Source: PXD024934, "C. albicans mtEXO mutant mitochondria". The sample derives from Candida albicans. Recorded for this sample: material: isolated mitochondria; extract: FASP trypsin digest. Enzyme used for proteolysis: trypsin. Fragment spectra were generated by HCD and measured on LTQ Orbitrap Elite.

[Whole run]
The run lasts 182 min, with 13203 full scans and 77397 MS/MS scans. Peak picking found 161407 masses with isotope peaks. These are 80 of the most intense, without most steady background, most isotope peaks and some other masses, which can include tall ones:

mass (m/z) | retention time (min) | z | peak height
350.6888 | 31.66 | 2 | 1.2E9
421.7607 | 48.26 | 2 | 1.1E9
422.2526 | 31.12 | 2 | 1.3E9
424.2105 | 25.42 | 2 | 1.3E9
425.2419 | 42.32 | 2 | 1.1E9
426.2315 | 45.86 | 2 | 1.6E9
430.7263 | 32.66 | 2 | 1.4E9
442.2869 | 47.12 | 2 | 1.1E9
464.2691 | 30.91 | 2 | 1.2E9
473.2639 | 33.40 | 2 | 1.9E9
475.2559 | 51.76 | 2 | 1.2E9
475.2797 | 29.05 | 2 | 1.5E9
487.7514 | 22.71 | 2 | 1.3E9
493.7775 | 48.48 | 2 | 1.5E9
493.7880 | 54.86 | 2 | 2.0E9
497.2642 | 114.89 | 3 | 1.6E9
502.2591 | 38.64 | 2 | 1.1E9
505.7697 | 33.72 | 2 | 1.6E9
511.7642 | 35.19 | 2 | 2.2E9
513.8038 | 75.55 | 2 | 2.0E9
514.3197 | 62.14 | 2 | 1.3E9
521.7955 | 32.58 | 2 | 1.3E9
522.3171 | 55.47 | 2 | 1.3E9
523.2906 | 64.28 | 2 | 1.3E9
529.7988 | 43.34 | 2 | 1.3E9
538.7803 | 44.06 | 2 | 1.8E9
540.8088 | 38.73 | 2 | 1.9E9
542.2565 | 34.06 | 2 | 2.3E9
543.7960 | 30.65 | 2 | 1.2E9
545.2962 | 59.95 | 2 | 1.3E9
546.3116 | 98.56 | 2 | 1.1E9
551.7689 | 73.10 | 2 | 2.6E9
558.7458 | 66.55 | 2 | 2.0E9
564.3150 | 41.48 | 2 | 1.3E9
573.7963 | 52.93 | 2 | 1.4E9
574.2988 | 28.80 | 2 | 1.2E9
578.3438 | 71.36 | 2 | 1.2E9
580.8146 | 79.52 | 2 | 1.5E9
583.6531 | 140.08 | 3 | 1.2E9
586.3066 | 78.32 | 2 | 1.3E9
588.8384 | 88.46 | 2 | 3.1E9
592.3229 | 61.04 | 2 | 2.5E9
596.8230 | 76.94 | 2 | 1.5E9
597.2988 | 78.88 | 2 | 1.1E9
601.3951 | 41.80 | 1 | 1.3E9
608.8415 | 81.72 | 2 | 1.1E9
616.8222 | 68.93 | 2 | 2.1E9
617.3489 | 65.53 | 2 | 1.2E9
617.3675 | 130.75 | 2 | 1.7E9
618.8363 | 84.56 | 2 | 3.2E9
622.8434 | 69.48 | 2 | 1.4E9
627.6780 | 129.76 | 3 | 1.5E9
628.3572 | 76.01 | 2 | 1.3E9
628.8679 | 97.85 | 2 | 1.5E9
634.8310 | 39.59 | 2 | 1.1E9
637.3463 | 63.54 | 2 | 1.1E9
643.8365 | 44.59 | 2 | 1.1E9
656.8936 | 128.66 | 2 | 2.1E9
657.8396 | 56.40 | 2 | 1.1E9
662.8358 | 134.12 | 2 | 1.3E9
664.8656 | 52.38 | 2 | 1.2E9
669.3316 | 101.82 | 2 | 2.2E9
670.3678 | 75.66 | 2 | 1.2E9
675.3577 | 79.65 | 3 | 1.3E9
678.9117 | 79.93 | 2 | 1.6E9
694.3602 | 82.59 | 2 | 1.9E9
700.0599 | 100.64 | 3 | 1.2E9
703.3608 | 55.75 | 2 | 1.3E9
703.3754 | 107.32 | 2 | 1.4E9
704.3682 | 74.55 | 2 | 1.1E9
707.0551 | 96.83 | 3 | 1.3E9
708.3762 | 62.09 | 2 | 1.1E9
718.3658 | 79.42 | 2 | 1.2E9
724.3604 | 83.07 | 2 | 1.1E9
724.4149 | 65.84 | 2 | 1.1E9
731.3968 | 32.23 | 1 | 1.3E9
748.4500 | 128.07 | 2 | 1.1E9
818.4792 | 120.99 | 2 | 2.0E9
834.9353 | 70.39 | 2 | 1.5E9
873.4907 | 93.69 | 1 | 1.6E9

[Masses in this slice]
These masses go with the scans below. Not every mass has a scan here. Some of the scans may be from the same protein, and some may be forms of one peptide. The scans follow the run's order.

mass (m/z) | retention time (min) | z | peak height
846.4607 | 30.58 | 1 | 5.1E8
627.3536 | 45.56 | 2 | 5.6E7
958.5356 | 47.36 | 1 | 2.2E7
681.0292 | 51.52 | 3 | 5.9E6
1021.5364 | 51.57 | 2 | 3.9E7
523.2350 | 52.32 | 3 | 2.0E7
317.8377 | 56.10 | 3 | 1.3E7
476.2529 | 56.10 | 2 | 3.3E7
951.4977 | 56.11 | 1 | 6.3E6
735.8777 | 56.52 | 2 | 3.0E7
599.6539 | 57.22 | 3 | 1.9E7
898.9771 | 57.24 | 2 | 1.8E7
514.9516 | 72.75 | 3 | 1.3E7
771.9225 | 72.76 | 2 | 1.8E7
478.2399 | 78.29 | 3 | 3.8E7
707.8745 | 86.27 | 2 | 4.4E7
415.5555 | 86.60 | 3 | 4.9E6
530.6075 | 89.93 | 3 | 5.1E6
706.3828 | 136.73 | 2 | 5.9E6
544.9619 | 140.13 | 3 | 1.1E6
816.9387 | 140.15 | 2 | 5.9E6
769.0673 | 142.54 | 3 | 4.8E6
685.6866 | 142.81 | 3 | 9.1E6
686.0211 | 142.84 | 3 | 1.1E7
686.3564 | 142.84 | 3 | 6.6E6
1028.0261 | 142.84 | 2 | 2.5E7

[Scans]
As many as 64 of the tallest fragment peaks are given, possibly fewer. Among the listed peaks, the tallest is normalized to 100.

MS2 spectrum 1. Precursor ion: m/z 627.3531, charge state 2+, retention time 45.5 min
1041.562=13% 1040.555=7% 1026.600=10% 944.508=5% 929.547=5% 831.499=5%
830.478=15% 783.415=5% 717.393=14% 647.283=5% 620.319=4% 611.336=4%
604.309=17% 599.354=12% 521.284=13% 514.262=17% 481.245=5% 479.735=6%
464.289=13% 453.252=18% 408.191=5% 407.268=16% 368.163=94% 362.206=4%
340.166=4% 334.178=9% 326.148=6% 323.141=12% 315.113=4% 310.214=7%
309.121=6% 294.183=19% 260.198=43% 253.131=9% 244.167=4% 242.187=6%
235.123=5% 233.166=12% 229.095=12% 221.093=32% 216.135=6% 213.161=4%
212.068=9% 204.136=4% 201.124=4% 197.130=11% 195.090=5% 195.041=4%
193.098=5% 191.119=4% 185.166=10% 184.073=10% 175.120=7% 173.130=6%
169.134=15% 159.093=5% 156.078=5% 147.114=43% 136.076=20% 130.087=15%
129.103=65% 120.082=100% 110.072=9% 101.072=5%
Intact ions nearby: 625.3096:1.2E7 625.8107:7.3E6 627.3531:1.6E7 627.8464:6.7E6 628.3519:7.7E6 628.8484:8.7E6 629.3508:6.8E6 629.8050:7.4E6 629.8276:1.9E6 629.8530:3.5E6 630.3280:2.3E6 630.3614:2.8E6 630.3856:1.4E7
Putative IDs: unknown

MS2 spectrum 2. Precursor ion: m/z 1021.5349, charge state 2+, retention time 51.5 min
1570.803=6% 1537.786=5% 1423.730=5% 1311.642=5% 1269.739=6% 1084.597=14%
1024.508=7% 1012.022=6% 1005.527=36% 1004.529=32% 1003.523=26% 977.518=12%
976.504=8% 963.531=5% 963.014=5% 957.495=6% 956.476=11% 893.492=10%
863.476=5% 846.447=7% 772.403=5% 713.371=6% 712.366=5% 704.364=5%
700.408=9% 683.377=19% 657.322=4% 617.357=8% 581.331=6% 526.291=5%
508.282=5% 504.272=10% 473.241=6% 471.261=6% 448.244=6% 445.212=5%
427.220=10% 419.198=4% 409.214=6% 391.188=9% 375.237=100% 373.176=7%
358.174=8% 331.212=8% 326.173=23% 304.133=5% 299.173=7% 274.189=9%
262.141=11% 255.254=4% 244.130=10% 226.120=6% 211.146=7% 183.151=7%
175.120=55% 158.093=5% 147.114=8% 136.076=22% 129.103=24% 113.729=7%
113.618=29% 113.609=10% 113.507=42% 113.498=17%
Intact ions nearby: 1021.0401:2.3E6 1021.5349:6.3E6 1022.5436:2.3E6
Putative IDs:
1) DKNIGEN[+0.9840]GKPEQIIIEDK as its M+1 isotope: 70%
2) DKNIGENGKPEQIIIEDK as its M+2 isotope: 20%
Protein: Genetic interactor of prohibitin 7, mitochondrial (CAALFM_C703880CA, A0A1D8PRH4)
Ion assignments for the first candidate: 129.103 is y1-H2O; 1084.597 is y9; 262.141 is y2; 244.130 is b2; 504.272 is y4; 391.188 is y3; 147.114 is y1; 617.357 is y5; 358.174 is b3; 373.176 is y3-H2O; 1012.022 is precursor-H2O²⁺; 1570.803 is y14; 471.261 is b4; 226.120 is b2-H2O; 1269.739 is y11; 963.531 is y17²⁺; 1311.642 is b12; 1537.786 is b14; 657.322 is b6

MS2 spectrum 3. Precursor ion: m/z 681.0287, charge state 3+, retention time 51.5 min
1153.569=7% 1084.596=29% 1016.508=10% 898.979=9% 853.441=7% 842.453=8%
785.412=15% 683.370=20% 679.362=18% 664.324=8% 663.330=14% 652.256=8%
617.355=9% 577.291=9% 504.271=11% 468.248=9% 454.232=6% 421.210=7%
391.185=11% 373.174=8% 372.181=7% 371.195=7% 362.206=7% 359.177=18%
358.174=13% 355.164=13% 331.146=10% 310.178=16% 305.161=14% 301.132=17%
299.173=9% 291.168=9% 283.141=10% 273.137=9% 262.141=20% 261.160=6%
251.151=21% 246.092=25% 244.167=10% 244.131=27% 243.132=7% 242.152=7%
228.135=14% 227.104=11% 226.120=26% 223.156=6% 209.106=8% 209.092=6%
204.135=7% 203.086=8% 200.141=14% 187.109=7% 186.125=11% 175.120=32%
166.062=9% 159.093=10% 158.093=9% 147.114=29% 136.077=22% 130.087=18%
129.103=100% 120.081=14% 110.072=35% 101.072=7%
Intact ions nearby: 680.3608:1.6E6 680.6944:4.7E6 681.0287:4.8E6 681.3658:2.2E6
Putative IDs:
1) DKNIGENGKPEQIIIEDK as its M+1 isotope: 98%
Protein: Genetic interactor of prohibitin 7, mitochondrial (CAALFM_C703880CA, A0A1D8PRH4)
Ion assignments: 129.103 is y1-H2O; 147.114 is y1; 1084.596 is y9; 244.131 is b2; 226.120 is b2-H2O; 262.141 is y2; 683.370 is y12-H2O²⁺; 130.087 is y1-NH3; 785.412 is y14²⁺; 358.174 is b3; 355.164 is int(PEQ); 227.104 is b2-NH3; 391.185 is y3; 504.271 is y4; 617.355 is y5; 898.979 is y16²⁺; 468.248 is int(PEQI); 373.174 is y3-H2O; 371.195 is int(EQI); 101.072 is immonium Q; 454.232 is b4-NH3

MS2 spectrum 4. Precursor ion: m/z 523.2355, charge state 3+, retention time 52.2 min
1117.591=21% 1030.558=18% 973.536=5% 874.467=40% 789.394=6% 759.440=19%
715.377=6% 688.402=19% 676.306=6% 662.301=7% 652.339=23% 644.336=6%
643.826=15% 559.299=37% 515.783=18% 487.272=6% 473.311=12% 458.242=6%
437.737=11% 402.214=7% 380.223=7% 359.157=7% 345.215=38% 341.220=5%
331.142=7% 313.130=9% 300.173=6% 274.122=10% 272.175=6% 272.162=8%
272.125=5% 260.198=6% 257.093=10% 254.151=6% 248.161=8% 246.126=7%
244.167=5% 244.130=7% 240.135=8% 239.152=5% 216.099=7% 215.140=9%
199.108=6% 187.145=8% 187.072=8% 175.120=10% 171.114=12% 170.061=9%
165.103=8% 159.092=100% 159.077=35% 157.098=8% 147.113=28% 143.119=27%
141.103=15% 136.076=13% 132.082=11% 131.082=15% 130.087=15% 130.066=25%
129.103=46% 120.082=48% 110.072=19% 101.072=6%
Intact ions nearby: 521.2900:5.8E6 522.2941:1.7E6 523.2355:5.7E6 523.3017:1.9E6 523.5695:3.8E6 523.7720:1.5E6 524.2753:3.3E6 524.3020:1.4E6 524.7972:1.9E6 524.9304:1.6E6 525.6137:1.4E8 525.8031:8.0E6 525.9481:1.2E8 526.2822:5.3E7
Putative IDs:
1) KKEEEEEEEEEK as its M+3 isotope: 25%
Protein: Genetic interactor of prohibitin 7, mitochondrial (CAALFM_C703880CA, A0A1D8PRH4), if the peptide is right
Ion assignments: 129.103 is b2²⁺; 147.113 is y1; 130.066 is y2-NH3²⁺; 130.087 is y1-NH3; 644.336 is b5

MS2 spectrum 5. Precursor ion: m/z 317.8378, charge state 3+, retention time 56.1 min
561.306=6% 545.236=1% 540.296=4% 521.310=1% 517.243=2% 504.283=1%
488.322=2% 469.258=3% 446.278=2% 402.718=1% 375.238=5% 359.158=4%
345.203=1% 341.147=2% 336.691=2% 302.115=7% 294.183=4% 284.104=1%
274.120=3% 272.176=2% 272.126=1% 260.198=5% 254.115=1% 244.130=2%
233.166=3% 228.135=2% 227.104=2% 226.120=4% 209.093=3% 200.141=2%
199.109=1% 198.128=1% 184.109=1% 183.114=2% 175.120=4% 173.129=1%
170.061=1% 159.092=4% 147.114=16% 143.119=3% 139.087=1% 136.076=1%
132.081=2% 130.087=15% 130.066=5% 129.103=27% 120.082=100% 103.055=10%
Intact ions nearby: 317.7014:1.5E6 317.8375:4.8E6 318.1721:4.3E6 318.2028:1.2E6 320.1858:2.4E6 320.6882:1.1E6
Putative IDs:
1) FDKDWLK: 99%
Protein: Genetic interactor of prohibitin 7, mitochondrial (CAALFM_C703880CA, A0A1D8PRH4)
Ion assignments: 120.082 is immonium F; 129.103 is y1-H2O; 147.114 is y1; 130.087 is y1-NH3; 302.115 is int(DW); 561.306 is y4; 260.198 is y2; 359.158 is int(DKD); 159.092 is immonium W; 274.120 is int(DW-CO); 244.130 is int(DK); 446.278 is y3; 336.691 is y5-NH3²⁺; 402.718 is y6²⁺; 545.236 is int(DKDW); 345.203 is y5²⁺

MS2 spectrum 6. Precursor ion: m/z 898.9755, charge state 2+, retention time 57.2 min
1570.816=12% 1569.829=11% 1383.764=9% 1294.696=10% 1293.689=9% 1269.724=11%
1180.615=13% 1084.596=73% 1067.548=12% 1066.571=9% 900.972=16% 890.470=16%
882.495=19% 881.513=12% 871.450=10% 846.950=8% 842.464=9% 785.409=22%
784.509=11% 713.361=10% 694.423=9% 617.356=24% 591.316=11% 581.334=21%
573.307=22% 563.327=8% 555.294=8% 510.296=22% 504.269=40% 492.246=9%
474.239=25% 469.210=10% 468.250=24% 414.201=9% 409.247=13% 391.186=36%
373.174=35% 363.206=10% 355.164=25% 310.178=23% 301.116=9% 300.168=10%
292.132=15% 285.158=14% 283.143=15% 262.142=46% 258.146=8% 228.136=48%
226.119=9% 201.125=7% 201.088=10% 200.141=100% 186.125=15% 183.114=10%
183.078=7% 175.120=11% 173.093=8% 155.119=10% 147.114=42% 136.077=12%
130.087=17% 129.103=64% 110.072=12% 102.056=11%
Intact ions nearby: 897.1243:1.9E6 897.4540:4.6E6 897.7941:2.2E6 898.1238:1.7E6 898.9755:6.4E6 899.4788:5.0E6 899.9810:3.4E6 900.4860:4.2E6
Putative IDs:
1) NIGENGKPEQIIIEDK: 99%
Protein: Genetic interactor of prohibitin 7, mitochondrial (CAALFM_C703880CA, A0A1D8PRH4)
Ion assignments: 200.141 is a2; 1084.596 is y9; 129.103 is y1-H2O; 228.136 is b2; 262.142 is y2; 147.114 is y1; 504.269 is y4; 391.186 is y3; 373.174 is y3-H2O; 355.164 is int(PEQ); 617.356 is y5; 468.250 is int(PEQI); 785.409 is y14²⁺; 581.334 is int(PEQII); 130.087 is y1-NH3; 890.470 is precursor-NH3²⁺; 186.125 is int(GK); 285.158 is b3; 1180.615 is b11; 102.056 is immonium E; 1269.724 is y11; 1569.829 is y14; 713.361 is b7; 300.168 is int(NGK); 1294.696 is b12 iso1; 414.201 is b4; 694.423 is int(PEQIII); 301.116 is int(GEN); 1383.764 is y12; 1293.689 is b12

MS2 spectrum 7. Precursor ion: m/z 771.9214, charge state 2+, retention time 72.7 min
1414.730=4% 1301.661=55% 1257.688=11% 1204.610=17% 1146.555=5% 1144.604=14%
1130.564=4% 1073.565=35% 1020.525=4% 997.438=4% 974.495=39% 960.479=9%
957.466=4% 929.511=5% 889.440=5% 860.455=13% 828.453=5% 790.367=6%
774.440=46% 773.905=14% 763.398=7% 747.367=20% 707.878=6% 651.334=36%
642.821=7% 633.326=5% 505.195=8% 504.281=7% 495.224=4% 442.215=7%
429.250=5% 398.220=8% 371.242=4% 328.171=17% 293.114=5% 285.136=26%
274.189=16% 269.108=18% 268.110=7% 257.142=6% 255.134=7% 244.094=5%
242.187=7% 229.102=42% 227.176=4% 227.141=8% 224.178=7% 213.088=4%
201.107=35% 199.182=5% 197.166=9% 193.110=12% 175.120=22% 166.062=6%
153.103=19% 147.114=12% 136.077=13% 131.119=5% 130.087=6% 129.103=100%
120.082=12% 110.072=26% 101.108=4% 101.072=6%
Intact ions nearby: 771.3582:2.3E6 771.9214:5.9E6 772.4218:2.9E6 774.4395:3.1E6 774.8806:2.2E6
Putative IDs:
1) KLPMVNLNETEVR: 99%
Protein: Genetic interactor of prohibitin 7, mitochondrial (CAALFM_C703880CA, A0A1D8PRH4)
Ion assignments: 1301.661 is y11; 974.495 is y8; 651.334 is y11²⁺; 1073.565 is y9; 175.120 is y1; 747.367 is y6; 328.171 is int(PMV); 1204.610 is y10; 274.189 is y2; 860.455 is y7; 504.281 is y4; 442.215 is int(PMVN); 642.821 is y11-NH3²⁺; 224.178 is b2-H2O; 242.187 is b2; 707.878 is y12²⁺; 633.326 is y5; 101.108 is a1; 1414.730 is y12; 957.466 is y8-NH3

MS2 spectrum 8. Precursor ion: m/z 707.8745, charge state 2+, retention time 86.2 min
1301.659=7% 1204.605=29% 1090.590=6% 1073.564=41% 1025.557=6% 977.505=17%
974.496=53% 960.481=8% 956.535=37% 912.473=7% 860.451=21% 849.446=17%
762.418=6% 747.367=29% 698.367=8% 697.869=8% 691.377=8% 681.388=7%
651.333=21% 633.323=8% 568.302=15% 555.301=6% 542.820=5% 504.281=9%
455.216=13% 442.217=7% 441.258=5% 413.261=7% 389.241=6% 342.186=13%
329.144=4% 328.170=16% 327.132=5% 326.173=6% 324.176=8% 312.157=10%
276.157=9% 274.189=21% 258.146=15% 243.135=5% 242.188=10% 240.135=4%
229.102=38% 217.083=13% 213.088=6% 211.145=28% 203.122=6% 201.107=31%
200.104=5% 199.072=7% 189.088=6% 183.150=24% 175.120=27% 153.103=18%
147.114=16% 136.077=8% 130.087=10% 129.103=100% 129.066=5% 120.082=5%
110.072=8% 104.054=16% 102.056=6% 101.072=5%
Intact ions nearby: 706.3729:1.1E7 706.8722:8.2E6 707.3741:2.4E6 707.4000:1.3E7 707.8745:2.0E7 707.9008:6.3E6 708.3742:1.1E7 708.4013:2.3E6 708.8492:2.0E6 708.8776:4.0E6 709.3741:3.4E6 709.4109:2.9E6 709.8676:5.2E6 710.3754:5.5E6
Relative to scan 7, this peptide measures about 128.09 Da lighter. The peaks in common include scan 7's y5, y6, y7, y8, y9, y10, y11 and y11²⁺.
Putative IDs:
1) LPMVNLNETEVR: 99%
Protein: Genetic interactor of prohibitin 7, mitochondrial (CAALFM_C703880CA, A0A1D8PRH4)
Ion assignments: 974.496 is y8; 1073.564 is y9; 747.367 is y6; 1204.605 is y10; 211.145 is b2; 175.120 is y1; 183.150 is a2; 651.333 is y11²⁺; 274.189 is y2; 860.451 is y7; 328.170 is int(PMV); 104.054 is immonium M; 342.186 is b3; 504.281 is y4; 633.323 is y5; 324.176 is b3-H2O; 442.217 is int(PMVN); 1301.659 is y11; 413.261 is a4; 555.301 is b5; 102.056 is immonium E; 441.258 is b4
Likely also present: DTLKPDLELIEK, charge 2, m/z 707.40; its peaks: 147.114 is y1; 217.083 is b2; 276.157 is y2; 389.241 is y3; 912.473 is b8; 956.535 is y8; 1025.557 is b9

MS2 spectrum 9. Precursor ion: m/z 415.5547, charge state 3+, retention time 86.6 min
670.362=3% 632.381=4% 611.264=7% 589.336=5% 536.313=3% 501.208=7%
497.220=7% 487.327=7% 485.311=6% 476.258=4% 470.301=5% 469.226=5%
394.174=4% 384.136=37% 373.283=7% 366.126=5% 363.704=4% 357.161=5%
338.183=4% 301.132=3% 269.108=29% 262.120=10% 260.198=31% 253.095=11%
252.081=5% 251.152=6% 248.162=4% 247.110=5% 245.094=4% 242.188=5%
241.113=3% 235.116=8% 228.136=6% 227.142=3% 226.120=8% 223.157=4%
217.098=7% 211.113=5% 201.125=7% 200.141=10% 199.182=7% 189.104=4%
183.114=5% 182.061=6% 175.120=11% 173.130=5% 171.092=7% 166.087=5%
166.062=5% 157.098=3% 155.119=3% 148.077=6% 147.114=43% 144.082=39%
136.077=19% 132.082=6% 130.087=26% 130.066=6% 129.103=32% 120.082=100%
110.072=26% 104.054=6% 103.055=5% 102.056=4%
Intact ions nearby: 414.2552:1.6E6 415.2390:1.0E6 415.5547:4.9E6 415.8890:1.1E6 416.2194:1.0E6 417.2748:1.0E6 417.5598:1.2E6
Putative IDs:
1) MHDINFNILK: 99%
Protein: Cullin-associated NEDD8-dissociated protein 1 (TIP120, Q5ADW3)
Ion assignments: 120.082 is immonium F; 147.114 is y1; 384.136 is b3; 129.103 is y1-H2O; 260.198 is y2; 269.108 is b2; 130.087 is y1-NH3; 110.072 is immonium H; 253.095 is int(HD); 262.120 is int(NF); 200.141 is int(IN-CO); 497.220 is b4; 373.283 is y3; 611.264 is b5; 487.327 is y4; 228.136 is int(IN); 104.054 is immonium M; 470.301 is y4-NH3; 366.126 is b3-H2O; 469.226 is a4; 242.188 is y2-H2O; 241.113 is a2

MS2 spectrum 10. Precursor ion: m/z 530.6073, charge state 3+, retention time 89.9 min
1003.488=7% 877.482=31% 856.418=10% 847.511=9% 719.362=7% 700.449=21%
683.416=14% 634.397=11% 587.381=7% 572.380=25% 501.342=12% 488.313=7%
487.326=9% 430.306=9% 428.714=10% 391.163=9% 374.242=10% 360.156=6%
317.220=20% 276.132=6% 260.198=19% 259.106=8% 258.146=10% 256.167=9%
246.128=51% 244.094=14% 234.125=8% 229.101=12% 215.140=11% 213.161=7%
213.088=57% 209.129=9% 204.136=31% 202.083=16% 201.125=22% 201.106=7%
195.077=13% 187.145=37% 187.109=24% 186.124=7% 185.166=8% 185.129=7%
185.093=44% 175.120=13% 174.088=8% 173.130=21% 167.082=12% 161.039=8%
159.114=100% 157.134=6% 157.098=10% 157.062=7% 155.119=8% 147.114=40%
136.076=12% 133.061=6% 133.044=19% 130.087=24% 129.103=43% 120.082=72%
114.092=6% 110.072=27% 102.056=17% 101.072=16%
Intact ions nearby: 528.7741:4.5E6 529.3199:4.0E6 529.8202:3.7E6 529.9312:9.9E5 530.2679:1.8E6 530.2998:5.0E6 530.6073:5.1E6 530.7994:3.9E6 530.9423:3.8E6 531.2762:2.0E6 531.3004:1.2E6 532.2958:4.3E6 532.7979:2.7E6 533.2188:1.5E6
Putative IDs:
1) C[+57.0215]LSLLFHQDSLEK: 90%
Protein: Cullin-associated NEDD8-dissociated protein 1 (TIP120, Q5ADW3)
Ion assignments: 120.082 is immonium F; 246.128 is a2; 129.103 is y1-H2O; 147.114 is y1; 110.072 is immonium H; 130.087 is y1-NH3; 133.044 is a1; 102.056 is immonium E; 101.072 is immonium Q; 428.714 is y7²⁺; 258.146 is y2-H2O; 856.418 is y7; 1003.488 is y8; 719.362 is y6

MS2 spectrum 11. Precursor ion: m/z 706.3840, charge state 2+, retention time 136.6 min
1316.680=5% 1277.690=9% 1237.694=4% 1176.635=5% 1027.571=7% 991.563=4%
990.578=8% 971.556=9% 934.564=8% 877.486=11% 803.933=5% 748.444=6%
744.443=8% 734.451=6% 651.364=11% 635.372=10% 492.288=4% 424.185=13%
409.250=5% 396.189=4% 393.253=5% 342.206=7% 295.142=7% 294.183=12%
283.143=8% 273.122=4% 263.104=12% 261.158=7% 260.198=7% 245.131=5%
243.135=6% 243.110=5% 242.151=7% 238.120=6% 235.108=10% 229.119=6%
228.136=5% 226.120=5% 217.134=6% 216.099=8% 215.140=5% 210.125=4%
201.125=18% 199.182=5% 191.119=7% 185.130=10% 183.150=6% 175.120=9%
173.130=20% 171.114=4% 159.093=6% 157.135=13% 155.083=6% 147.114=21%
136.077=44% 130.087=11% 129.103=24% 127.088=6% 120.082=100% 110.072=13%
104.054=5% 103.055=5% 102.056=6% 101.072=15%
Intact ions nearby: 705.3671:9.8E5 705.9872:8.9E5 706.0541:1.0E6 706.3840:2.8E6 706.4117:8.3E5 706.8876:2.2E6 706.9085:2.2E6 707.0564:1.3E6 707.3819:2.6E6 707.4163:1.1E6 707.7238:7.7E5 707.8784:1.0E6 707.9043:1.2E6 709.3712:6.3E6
Putative IDs:
1) FDNTSLVLEVFK: 99%
Protein: Cullin-associated NEDD8-dissociated protein 1 (TIP120, Q5ADW3)
Ion assignments: 120.082 is immonium F; 129.103 is y1-H2O; 147.114 is y1; 263.104 is b2; 294.183 is y2; 130.087 is y1-NH3; 235.108 is a2; 635.372 is y5; 934.564 is y8; 342.206 is int(VLE); 102.056 is immonium E; 734.451 is y6; 393.253 is y3

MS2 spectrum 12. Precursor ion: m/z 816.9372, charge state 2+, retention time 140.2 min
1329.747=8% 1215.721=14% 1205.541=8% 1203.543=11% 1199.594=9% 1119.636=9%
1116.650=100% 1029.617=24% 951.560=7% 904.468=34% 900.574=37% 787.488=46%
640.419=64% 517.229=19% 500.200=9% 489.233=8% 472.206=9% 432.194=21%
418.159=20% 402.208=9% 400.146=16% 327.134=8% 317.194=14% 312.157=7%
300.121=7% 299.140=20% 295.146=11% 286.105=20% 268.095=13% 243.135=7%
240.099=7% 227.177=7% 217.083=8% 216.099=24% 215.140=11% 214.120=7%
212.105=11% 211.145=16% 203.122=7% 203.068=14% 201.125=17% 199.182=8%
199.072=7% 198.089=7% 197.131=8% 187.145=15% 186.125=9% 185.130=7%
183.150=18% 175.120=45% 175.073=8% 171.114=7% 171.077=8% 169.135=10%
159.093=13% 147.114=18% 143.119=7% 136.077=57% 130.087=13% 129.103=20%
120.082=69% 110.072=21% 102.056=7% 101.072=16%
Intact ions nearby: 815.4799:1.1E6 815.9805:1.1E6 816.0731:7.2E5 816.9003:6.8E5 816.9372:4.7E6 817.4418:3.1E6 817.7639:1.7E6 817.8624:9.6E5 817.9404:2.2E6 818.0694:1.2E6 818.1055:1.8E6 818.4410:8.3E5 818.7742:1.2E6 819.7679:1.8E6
Putative IDs:
1) DSTNVSELFPIIAAR: 99%
Protein: Cullin-associated NEDD8-dissociated protein 1 (TIP120, Q5ADW3)
Ion assignments: 1116.650 is y10; 120.082 is immonium F; 640.419 is y6; 787.488 is y7; 175.120 is y1; 900.574 is y8; 216.099 is int(TN); 1029.617 is y9; 286.105 is b3-H2O; 418.159 is b4; 517.229 is b5; 183.150 is int(PI-CO); 400.146 is b4-H2O; 211.145 is int(PI); 203.068 is b2; 317.194 is y3; 1215.721 is y11; 215.140 is int(EL-CO); 186.125 is int(NV-CO); 500.200 is b5-NH3; 175.073 is a2; 199.182 is int(II-CO); 217.083 is int(SE); 489.233 is a5; 214.120 is int(NV); 227.177 is int(II); 102.056 is immonium E; 185.130 is int(IA); 199.072 is int(SE-H2O); 243.135 is int(EL); 198.089 is int(TN-H2O)

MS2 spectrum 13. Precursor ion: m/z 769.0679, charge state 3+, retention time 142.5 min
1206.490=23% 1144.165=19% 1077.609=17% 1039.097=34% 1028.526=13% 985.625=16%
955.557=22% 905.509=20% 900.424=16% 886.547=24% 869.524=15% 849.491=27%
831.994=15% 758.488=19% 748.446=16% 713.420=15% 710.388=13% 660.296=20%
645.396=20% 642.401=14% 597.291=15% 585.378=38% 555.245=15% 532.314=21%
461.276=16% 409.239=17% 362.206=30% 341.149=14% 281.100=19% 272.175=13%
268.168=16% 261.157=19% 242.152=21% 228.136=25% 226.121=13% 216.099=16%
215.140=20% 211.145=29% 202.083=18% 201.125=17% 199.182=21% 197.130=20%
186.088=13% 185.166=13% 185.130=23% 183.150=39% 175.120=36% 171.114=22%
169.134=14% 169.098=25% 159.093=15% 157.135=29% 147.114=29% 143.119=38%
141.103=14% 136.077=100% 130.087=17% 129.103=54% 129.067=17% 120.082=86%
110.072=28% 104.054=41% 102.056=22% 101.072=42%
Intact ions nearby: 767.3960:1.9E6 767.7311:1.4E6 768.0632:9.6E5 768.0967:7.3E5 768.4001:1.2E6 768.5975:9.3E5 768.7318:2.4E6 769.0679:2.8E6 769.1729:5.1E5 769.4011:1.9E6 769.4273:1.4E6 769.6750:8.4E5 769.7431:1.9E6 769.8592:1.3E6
Putative IDs:
1) LPSGDYDDTAGNLVQLLAVTNK as its M+1 isotope: 90%
Protein: Cullin-associated NEDD8-dissociated protein 1 (TIP120, Q5ADW3)
Ion assignments: 136.077 is immonium Y; 129.103 is y1-H2O; 101.072 is immonium Q; 183.150 is a2; 362.206 is y3; 211.145 is b2; 147.114 is y1; 886.547 is y8; 1206.490 is b12; 532.314 is y5; 645.396 is y6; 261.157 is y2; 758.488 is y7; 130.087 is y1-NH3; 461.276 is y4; 869.524 is y8-NH3

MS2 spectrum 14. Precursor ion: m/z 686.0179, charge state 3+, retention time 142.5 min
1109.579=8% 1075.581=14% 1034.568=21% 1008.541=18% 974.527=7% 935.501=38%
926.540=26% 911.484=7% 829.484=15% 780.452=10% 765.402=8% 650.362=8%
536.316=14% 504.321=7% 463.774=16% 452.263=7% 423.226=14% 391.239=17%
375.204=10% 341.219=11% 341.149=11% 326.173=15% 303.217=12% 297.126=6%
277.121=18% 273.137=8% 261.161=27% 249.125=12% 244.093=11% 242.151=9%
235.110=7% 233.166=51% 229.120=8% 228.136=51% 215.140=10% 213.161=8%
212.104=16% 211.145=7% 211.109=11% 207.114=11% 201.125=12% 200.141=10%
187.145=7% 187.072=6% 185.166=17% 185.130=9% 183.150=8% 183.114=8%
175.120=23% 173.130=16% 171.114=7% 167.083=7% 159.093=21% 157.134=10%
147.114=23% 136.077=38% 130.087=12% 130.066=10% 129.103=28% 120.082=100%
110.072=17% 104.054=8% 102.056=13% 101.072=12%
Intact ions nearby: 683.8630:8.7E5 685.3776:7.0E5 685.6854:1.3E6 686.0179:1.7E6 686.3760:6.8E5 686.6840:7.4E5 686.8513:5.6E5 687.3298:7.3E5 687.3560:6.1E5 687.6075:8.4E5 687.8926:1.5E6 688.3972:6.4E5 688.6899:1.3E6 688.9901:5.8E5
Putative IDs:
1) FINWNNPNEPPLDLPFK as its M+1 isotope: 50%
2) FINWN[+0.9840]NPNEPPLDLPFK: 15%
3) FINWNNPN[+0.9840]EPPLDLPFK: 10%
4) FINWNN[+0.9840]PNEPPLDLPFK: 10%
Protein: Genetic interactor of prohibitin 7, mitochondrial (CAALFM_C703880CA, A0A1D8PRH4)
Ion assignments for the first candidate: 120.082 is immonium F; 233.166 is a2; 129.103 is y1-H2O; 261.161 is b2; 926.540 is y8; 147.114 is y1; 159.093 is immonium W; 391.239 is y3; 463.774 is y8²⁺; 829.484 is y7; 326.173 is int(PLD); 423.226 is int(PPLD); 102.056 is immonium E; 130.087 is y1-NH3; 341.149 is int(PNE); 375.204 is b3; 504.321 is y4

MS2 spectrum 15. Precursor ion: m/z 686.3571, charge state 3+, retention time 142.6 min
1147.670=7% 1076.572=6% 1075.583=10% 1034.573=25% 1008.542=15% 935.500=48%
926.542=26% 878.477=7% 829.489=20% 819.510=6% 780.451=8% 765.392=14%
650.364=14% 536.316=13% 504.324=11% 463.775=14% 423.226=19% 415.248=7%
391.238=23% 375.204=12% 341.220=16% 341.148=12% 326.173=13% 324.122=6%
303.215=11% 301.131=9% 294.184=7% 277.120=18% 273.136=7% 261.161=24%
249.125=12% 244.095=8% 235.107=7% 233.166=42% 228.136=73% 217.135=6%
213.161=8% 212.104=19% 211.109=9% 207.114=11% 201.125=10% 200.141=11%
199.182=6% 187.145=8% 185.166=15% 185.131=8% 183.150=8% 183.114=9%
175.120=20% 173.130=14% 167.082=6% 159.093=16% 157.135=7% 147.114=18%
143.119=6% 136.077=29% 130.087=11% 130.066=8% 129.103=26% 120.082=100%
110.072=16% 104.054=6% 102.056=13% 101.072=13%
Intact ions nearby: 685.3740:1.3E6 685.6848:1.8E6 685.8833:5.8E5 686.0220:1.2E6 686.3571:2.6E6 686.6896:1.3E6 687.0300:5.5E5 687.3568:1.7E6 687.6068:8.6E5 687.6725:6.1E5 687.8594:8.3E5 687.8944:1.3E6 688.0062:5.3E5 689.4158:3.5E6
Putative IDs:
1) FINWNNPNEPPLDLPFK as its M+2 isotope: 95%
Protein: Genetic interactor of prohibitin 7, mitochondrial (CAALFM_C703880CA, A0A1D8PRH4)
Ion assignments: 120.082 is immonium F; 233.166 is a2; 129.103 is y1-H2O; 926.542 is y8; 261.161 is b2; 391.238 is y3; 829.489 is y7; 423.226 is int(PPLD); 147.114 is y1; 159.093 is immonium W; 463.775 is y8²⁺; 536.316 is int(PPLDL); 102.056 is immonium E; 326.173 is int(PLD); 341.148 is int(PNE); 375.204 is b3; 504.324 is y4; 130.087 is y1-NH3; 415.248 is y7²⁺; 294.184 is y2

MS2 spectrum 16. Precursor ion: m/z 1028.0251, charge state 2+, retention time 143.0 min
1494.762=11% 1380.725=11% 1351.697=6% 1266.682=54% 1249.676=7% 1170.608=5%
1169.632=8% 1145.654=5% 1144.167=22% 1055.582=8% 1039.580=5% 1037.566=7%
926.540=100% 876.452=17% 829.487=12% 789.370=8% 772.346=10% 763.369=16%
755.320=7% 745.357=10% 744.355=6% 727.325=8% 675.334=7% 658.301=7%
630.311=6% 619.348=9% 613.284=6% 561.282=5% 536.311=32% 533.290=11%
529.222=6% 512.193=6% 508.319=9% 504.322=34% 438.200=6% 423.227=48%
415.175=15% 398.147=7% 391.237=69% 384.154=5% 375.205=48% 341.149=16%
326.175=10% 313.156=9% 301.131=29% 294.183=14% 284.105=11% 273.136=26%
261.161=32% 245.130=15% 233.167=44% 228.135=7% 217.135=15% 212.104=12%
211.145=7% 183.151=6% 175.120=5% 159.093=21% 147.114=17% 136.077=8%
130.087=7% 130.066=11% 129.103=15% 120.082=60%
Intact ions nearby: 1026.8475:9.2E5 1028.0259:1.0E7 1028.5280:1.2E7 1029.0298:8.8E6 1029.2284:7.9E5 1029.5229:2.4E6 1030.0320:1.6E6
Putative IDs:
1) FINWNNPNEPPLDLPFK: 99%
Protein: Genetic interactor of prohibitin 7, mitochondrial (CAALFM_C703880CA, A0A1D8PRH4)
Ion assignments: 926.540 is y8; 391.237 is y3; 120.082 is immonium F; 1266.682 is y11; 423.227 is int(PPLD); 375.205 is b3; 233.167 is a2; 504.322 is y4; 536.311 is int(PPLDL); 261.161 is b2; 301.131 is int(NW); 273.136 is int(NW-CO); 159.093 is immonium W; 147.114 is y1; 341.149 is int(PNE); 217.135 is int(PF-CO); 129.103 is y1-H2O; 245.130 is int(PF); 415.175 is int(NWN); 294.183 is y2; 829.487 is y7; 212.104 is int(NP); 1380.725 is y12; 1494.762 is y13; 533.290 is a4; 326.175 is int(PLD); 772.346 is b6-NH3; 619.348 is y5; 789.370 is b6; 1055.582 is y9; 1169.632 is y10; 658.301 is b5-NH3; 675.334 is b5; 228.135 is int(IN); 130.087 is y1-NH3; 211.145 is int(PL); 1037.566 is y9-H2O; 183.151 is int(PL-CO); 438.200 is int(PNEP); 529.222 is int(NWNN); 561.282 is b4

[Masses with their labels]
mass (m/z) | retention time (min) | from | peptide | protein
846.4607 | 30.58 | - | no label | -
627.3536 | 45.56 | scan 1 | no label | -
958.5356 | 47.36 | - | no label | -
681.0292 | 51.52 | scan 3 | DKNIGENGKPEQIIIEDK as its M+1 isotope | Genetic interactor of prohibitin 7, mitochondrial (A0A1D8PRH4)
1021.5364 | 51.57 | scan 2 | DKNIGEN[+0.9840]GKPEQIIIEDK as its M+1 isotope (uncertain) | Genetic interactor of prohibitin 7, mitochondrial (A0A1D8PRH4)
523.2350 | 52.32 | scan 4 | KKEEEEEEEEEK as its M+3 isotope (only a guess) | Genetic interactor of prohibitin 7, mitochondrial (A0A1D8PRH4), if the peptide is right
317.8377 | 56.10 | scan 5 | FDKDWLK | Genetic interactor of prohibitin 7, mitochondrial (A0A1D8PRH4)
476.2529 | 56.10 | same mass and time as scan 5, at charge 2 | FDKDWLK | Genetic interactor of prohibitin 7, mitochondrial (A0A1D8PRH4)
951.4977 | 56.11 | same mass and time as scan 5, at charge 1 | FDKDWLK | Genetic interactor of prohibitin 7, mitochondrial (A0A1D8PRH4)
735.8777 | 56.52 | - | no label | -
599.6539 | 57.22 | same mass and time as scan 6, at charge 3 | NIGENGKPEQIIIEDK | Genetic interactor of prohibitin 7, mitochondrial (A0A1D8PRH4)
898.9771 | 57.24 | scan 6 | NIGENGKPEQIIIEDK | Genetic interactor of prohibitin 7, mitochondrial (A0A1D8PRH4)
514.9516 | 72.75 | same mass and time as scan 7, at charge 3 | KLPMVNLNETEVR | Genetic interactor of prohibitin 7, mitochondrial (A0A1D8PRH4)
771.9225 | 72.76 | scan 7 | KLPMVNLNETEVR | Genetic interactor of prohibitin 7, mitochondrial (A0A1D8PRH4)
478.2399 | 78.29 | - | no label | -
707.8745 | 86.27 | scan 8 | LPMVNLNETEVR | Genetic interactor of prohibitin 7, mitochondrial (A0A1D8PRH4)
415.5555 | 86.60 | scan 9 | MHDINFNILK | TIP120
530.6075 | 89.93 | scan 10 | C[+57.0215]LSLLFHQDSLEK | TIP120
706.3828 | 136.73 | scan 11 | FDNTSLVLEVFK | TIP120
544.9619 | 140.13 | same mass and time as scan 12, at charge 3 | DSTNVSELFPIIAAR | TIP120
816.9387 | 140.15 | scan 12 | DSTNVSELFPIIAAR | TIP120
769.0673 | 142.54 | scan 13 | LPSGDYDDTAGNLVQLLAVTNK as its M+1 isotope | TIP120
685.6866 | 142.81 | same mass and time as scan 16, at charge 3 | FINWNNPNEPPLDLPFK | Genetic interactor of prohibitin 7, mitochondrial (A0A1D8PRH4)
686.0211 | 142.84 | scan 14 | FINWNNPNEPPLDLPFK as its M+1 isotope (uncertain) | Genetic interactor of prohibitin 7, mitochondrial (A0A1D8PRH4)
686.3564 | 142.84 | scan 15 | FINWNNPNEPPLDLPFK as its M+2 isotope | Genetic interactor of prohibitin 7, mitochondrial (A0A1D8PRH4)
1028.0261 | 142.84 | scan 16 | FINWNNPNEPPLDLPFK | Genetic interactor of prohibitin 7, mitochondrial (A0A1D8PRH4)

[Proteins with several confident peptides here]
- Scans 2, 3, 5, 6, 7, 8, 14, 15 and 16: 6 peptides of Genetic interactor of prohibitin 7, mitochondrial (CAALFM_C703880CA, A0A1D8PRH4). These scans cover residues 127-133, 156-172, 196-208 and 239-256 of its 308 residues. Scan 4 may belong here too.
- Scans 9, 10, 11, 12 and 13: 5 peptides of Cullin-associated NEDD8-dissociated protein 1 (TIP120, Q5ADW3). These scans cover residues 1-10, 435-449, 471-482, 541-553 and 662-683 of its 1195 residues.